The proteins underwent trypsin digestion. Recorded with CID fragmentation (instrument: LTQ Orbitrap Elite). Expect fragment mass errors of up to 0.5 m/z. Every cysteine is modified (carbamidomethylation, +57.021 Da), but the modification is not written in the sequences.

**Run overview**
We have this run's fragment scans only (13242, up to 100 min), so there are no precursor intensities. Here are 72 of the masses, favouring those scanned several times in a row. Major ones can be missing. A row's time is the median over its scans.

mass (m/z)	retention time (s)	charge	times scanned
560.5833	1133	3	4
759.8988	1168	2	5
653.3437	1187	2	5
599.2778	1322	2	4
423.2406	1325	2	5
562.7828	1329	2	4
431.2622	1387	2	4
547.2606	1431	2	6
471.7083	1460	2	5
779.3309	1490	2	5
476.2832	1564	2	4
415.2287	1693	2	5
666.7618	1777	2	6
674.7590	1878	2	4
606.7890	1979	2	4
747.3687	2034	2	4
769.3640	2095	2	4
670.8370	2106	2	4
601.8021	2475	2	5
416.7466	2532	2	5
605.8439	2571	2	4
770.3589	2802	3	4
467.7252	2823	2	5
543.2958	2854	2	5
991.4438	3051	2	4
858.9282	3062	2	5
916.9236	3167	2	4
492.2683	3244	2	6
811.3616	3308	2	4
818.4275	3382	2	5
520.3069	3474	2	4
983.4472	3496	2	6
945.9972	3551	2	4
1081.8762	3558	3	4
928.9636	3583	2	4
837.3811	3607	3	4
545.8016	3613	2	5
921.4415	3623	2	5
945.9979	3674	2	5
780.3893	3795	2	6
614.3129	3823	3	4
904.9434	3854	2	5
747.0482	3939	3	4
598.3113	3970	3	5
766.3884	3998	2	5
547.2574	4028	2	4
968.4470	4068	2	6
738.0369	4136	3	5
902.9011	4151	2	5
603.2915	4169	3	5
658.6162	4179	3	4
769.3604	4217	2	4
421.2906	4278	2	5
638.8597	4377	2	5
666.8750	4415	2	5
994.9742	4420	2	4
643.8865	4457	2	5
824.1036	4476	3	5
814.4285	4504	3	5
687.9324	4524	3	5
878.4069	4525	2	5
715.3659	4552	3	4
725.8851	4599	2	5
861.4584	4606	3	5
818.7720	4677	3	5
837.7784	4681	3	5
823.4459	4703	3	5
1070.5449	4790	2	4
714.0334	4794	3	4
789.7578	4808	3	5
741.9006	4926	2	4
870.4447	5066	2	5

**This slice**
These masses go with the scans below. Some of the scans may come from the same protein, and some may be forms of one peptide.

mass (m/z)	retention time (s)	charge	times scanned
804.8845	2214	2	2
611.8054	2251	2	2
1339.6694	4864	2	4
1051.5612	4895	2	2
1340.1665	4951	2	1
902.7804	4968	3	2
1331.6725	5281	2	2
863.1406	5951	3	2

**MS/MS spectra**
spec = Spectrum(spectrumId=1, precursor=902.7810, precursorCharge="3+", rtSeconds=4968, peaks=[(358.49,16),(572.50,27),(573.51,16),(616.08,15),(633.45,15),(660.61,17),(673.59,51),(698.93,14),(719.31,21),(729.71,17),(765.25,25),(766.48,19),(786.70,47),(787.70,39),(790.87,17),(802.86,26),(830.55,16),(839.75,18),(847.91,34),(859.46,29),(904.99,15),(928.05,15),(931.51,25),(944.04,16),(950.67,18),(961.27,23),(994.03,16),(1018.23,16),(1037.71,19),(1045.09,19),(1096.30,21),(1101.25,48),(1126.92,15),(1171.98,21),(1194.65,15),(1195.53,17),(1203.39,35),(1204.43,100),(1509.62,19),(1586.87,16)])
Proposed peptides: none found

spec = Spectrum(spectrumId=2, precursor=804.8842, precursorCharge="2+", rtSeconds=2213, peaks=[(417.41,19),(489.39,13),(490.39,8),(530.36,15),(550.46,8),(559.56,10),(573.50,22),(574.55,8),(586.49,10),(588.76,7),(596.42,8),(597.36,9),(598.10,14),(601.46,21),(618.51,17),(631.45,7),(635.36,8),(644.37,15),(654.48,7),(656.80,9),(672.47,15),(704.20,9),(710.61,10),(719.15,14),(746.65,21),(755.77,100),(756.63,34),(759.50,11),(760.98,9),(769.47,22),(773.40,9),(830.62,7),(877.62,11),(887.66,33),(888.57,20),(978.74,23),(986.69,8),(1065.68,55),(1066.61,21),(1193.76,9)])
Proposed peptides: {"MDTRNNSTSLLNDK": "low, 55%"}
Matched peaks: 489.39 (y4+); 601.46 (b5-NH3+); 618.51 (b5+); 631.45 (y11++); 672.47 (y6-NH3+); 877.62 (y8+)

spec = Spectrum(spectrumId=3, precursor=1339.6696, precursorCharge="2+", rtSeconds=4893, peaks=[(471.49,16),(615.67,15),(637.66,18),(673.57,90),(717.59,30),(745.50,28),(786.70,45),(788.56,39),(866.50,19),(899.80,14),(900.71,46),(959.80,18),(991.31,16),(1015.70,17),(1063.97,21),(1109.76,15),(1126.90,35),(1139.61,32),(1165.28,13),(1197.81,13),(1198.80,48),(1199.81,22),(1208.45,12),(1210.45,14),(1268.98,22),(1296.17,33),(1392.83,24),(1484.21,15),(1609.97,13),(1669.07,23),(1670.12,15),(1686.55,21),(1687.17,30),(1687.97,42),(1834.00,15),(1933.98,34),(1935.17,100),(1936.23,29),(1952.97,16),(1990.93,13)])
Proposed peptides: {"ELCSAAITM[Oxidation]SDNTAANLLLTTIGGPK": "high, 90%"}
Matched peaks: 471.49 (y5+); 673.57 (y7+); 717.59 (a7+); 745.50 (b7+); 786.70 (y8+); 899.80 (y9+); 1109.76 (y11-NH3+); 1126.90 (y11+); 1197.81 (y12+); 1268.98 (y13+); 1392.83 (b13-H2O+); 1484.21 (y15+); 1669.07 (y17-NH3+); 1670.12 (y17-NH3+ 13C); 1933.98 (y19+)

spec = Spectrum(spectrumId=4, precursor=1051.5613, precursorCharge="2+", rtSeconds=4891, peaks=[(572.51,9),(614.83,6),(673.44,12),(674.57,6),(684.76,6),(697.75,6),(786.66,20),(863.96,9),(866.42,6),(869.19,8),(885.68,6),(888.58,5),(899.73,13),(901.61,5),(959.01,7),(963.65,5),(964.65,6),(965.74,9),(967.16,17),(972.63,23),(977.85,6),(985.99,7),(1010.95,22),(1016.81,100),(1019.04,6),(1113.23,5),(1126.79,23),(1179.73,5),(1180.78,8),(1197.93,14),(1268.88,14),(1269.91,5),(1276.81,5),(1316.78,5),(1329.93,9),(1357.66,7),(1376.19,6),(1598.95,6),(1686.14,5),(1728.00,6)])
Relative to scan 3, this peptide measures about 576.22 Da lighter. The peaks in common include scan 3's y7+, y8+, y9+, y11+, y12+ and y13+.
Proposed peptides: {"AITMSDNTAANLLLTTIGGPK": "very high, 99%"}
Matched peaks: 572.51 (y6+); 673.44 (y7+); 674.57 (y7+ 13C); 786.66 (y8+); 888.58 (b9-NH3+); 899.73 (y9+); 1126.79 (y11+); 1180.78 (y12-NH3+); 1197.93 (y12+); 1268.88 (y13+); 1269.91 (y13+ 13C); 1316.78 (b13+); 1598.95 (y16+); 1686.14 (y17+); 1728.00 (b17-NH3+)

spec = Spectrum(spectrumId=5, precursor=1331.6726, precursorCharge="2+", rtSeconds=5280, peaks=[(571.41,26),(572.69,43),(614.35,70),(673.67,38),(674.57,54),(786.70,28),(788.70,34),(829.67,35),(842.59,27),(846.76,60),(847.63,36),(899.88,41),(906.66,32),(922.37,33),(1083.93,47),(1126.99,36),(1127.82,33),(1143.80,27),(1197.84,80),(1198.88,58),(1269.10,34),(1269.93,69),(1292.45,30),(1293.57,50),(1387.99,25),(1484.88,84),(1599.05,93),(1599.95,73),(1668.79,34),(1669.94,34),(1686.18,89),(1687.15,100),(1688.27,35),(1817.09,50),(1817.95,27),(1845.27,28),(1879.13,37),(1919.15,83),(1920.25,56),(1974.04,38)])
Compared with scan 3, the neutral mass is about 15.99 Da lighter. The peaks in common include that scan's y7+, y8+, y9+, y11+, y12+ and y13+.
Proposed peptides: {"ELCSAAITMSDNTAANLLLTTIGGPK": "high, 90%"}
Matched peaks: 572.69 (y6+); 673.67 (y7+); 786.70 (y8+); 846.76 (b8+); 847.63 (b8+ 13C); 899.88 (y9+); 1126.99 (y11+); 1197.84 (y12+); 1198.88 (y12+ 13C); 1269.10 (y13+); 1293.57 (b12+); 1599.05 (y16+); 1599.95 (y16+ 13C); 1686.18 (y17+); 1687.15 (y17+ 13C); 1817.09 (y18+); 1817.95 (y18+ 13C)

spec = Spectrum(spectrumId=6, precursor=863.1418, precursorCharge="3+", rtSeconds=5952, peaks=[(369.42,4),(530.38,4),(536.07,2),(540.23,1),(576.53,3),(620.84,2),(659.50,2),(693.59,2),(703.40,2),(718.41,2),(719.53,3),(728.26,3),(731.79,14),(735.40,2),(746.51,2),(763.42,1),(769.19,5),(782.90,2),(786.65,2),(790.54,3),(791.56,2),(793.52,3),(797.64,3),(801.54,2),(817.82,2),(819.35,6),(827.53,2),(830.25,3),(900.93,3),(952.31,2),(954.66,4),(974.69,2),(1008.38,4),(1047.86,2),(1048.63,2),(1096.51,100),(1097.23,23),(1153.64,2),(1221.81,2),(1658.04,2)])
Proposed peptides: {"VALIPFFAAFCLPVFAHPETLVK": "low, 60%"}
Matched peaks: 830.25 (y22+++); 900.93 (y16++); 1096.51 (y19++)

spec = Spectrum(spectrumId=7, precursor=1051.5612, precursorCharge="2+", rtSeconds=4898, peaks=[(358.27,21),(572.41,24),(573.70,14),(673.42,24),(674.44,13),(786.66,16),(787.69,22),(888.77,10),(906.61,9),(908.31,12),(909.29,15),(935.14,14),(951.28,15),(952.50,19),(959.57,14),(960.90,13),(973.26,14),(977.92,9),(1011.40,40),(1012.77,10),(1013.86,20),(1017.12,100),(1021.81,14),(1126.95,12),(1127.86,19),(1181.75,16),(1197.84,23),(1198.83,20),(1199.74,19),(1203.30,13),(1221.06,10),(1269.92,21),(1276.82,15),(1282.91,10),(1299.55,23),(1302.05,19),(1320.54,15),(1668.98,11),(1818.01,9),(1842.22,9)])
Same precursor as scan 4 and at about the same time. Recurring here: that scan's y6+, y7+, y8+ and y12+.
Proposed peptides: {"AITMSDNTAANLLLTTIGGPK": "very high, 99%"}
Matched peaks: 358.27 (y4+); 572.41 (y6+); 673.42 (y7+); 674.44 (y7+ 13C); 786.66 (y8+); 909.29 (y18++); 959.57 (y19++ or b10-NH3+); 1012.77 (y10+); 1197.84 (y12+); 1198.83 (y12+ 13C); 1668.98 (y17-NH3+)

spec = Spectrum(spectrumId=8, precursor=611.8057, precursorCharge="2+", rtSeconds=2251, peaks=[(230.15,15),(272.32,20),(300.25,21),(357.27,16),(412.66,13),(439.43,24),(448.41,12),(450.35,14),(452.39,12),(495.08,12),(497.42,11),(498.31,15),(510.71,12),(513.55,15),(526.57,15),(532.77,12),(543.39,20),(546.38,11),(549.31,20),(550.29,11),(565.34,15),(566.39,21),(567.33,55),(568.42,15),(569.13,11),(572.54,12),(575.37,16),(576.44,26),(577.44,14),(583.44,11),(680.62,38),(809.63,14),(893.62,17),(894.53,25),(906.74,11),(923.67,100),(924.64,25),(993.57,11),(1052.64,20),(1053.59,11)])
Proposed peptides: {"DLNSLNDLYR": "low, 45%"}
Matched peaks: 543.39 (b5+); 549.31 (y4-NH3+); 566.39 (y4+); 680.62 (y5+)

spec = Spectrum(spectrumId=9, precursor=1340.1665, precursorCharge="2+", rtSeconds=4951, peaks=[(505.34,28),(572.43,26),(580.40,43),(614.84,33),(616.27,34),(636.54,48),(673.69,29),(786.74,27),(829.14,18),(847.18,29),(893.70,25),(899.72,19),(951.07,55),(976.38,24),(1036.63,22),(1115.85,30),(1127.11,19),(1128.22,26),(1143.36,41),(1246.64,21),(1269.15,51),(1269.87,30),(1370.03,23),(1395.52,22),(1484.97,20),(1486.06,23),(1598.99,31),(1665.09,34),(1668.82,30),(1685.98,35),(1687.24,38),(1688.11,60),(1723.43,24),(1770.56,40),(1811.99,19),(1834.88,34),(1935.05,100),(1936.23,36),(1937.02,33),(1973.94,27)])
Proposed peptides: {"ELCSAAITM[Oxidation]SDN[Deamidated]TAANLLLTTIGGPK": "low, 45%", "ELCSAAITM[Oxidation]SDNTAAN[Deamidated]LLLTTIGGPK": "very low, 15%", "ELCSAAITM[Oxidation]SDNTAANLLLTTIGGPK via the M+1 peak": "very low, 10%"}
Matched peaks (best match): 572.43 (y6+); 673.69 (y7+); 786.74 (y8+); 899.72 (y9+); 1127.11 (y11+); 1269.15 (y13+); 1370.03 (y14+); 1484.97 (y15+); 1486.06 (y15+ 13C); 1687.24 (y17+); 1935.05 (y19+); 1936.23 (y19+ 13C)

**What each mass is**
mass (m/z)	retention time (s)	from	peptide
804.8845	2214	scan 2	MDTRNNSTSLLNDK (uncertain)
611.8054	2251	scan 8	DLNSLNDLYR (only a guess)
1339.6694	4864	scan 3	ELCSAAITM[Oxidation]SDNTAANLLLTTIGGPK
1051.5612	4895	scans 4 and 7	AITMSDNTAANLLLTTIGGPK
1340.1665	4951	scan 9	ELCSAAITM[Oxidation]SDN[Deamidated]TAANLLLTTIGGPK (only a guess)
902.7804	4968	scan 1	no label
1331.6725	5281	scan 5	ELCSAAITMSDNTAANLLLTTIGGPK
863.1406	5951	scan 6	VALIPFFAAFCLPVFAHPETLVK (uncertain)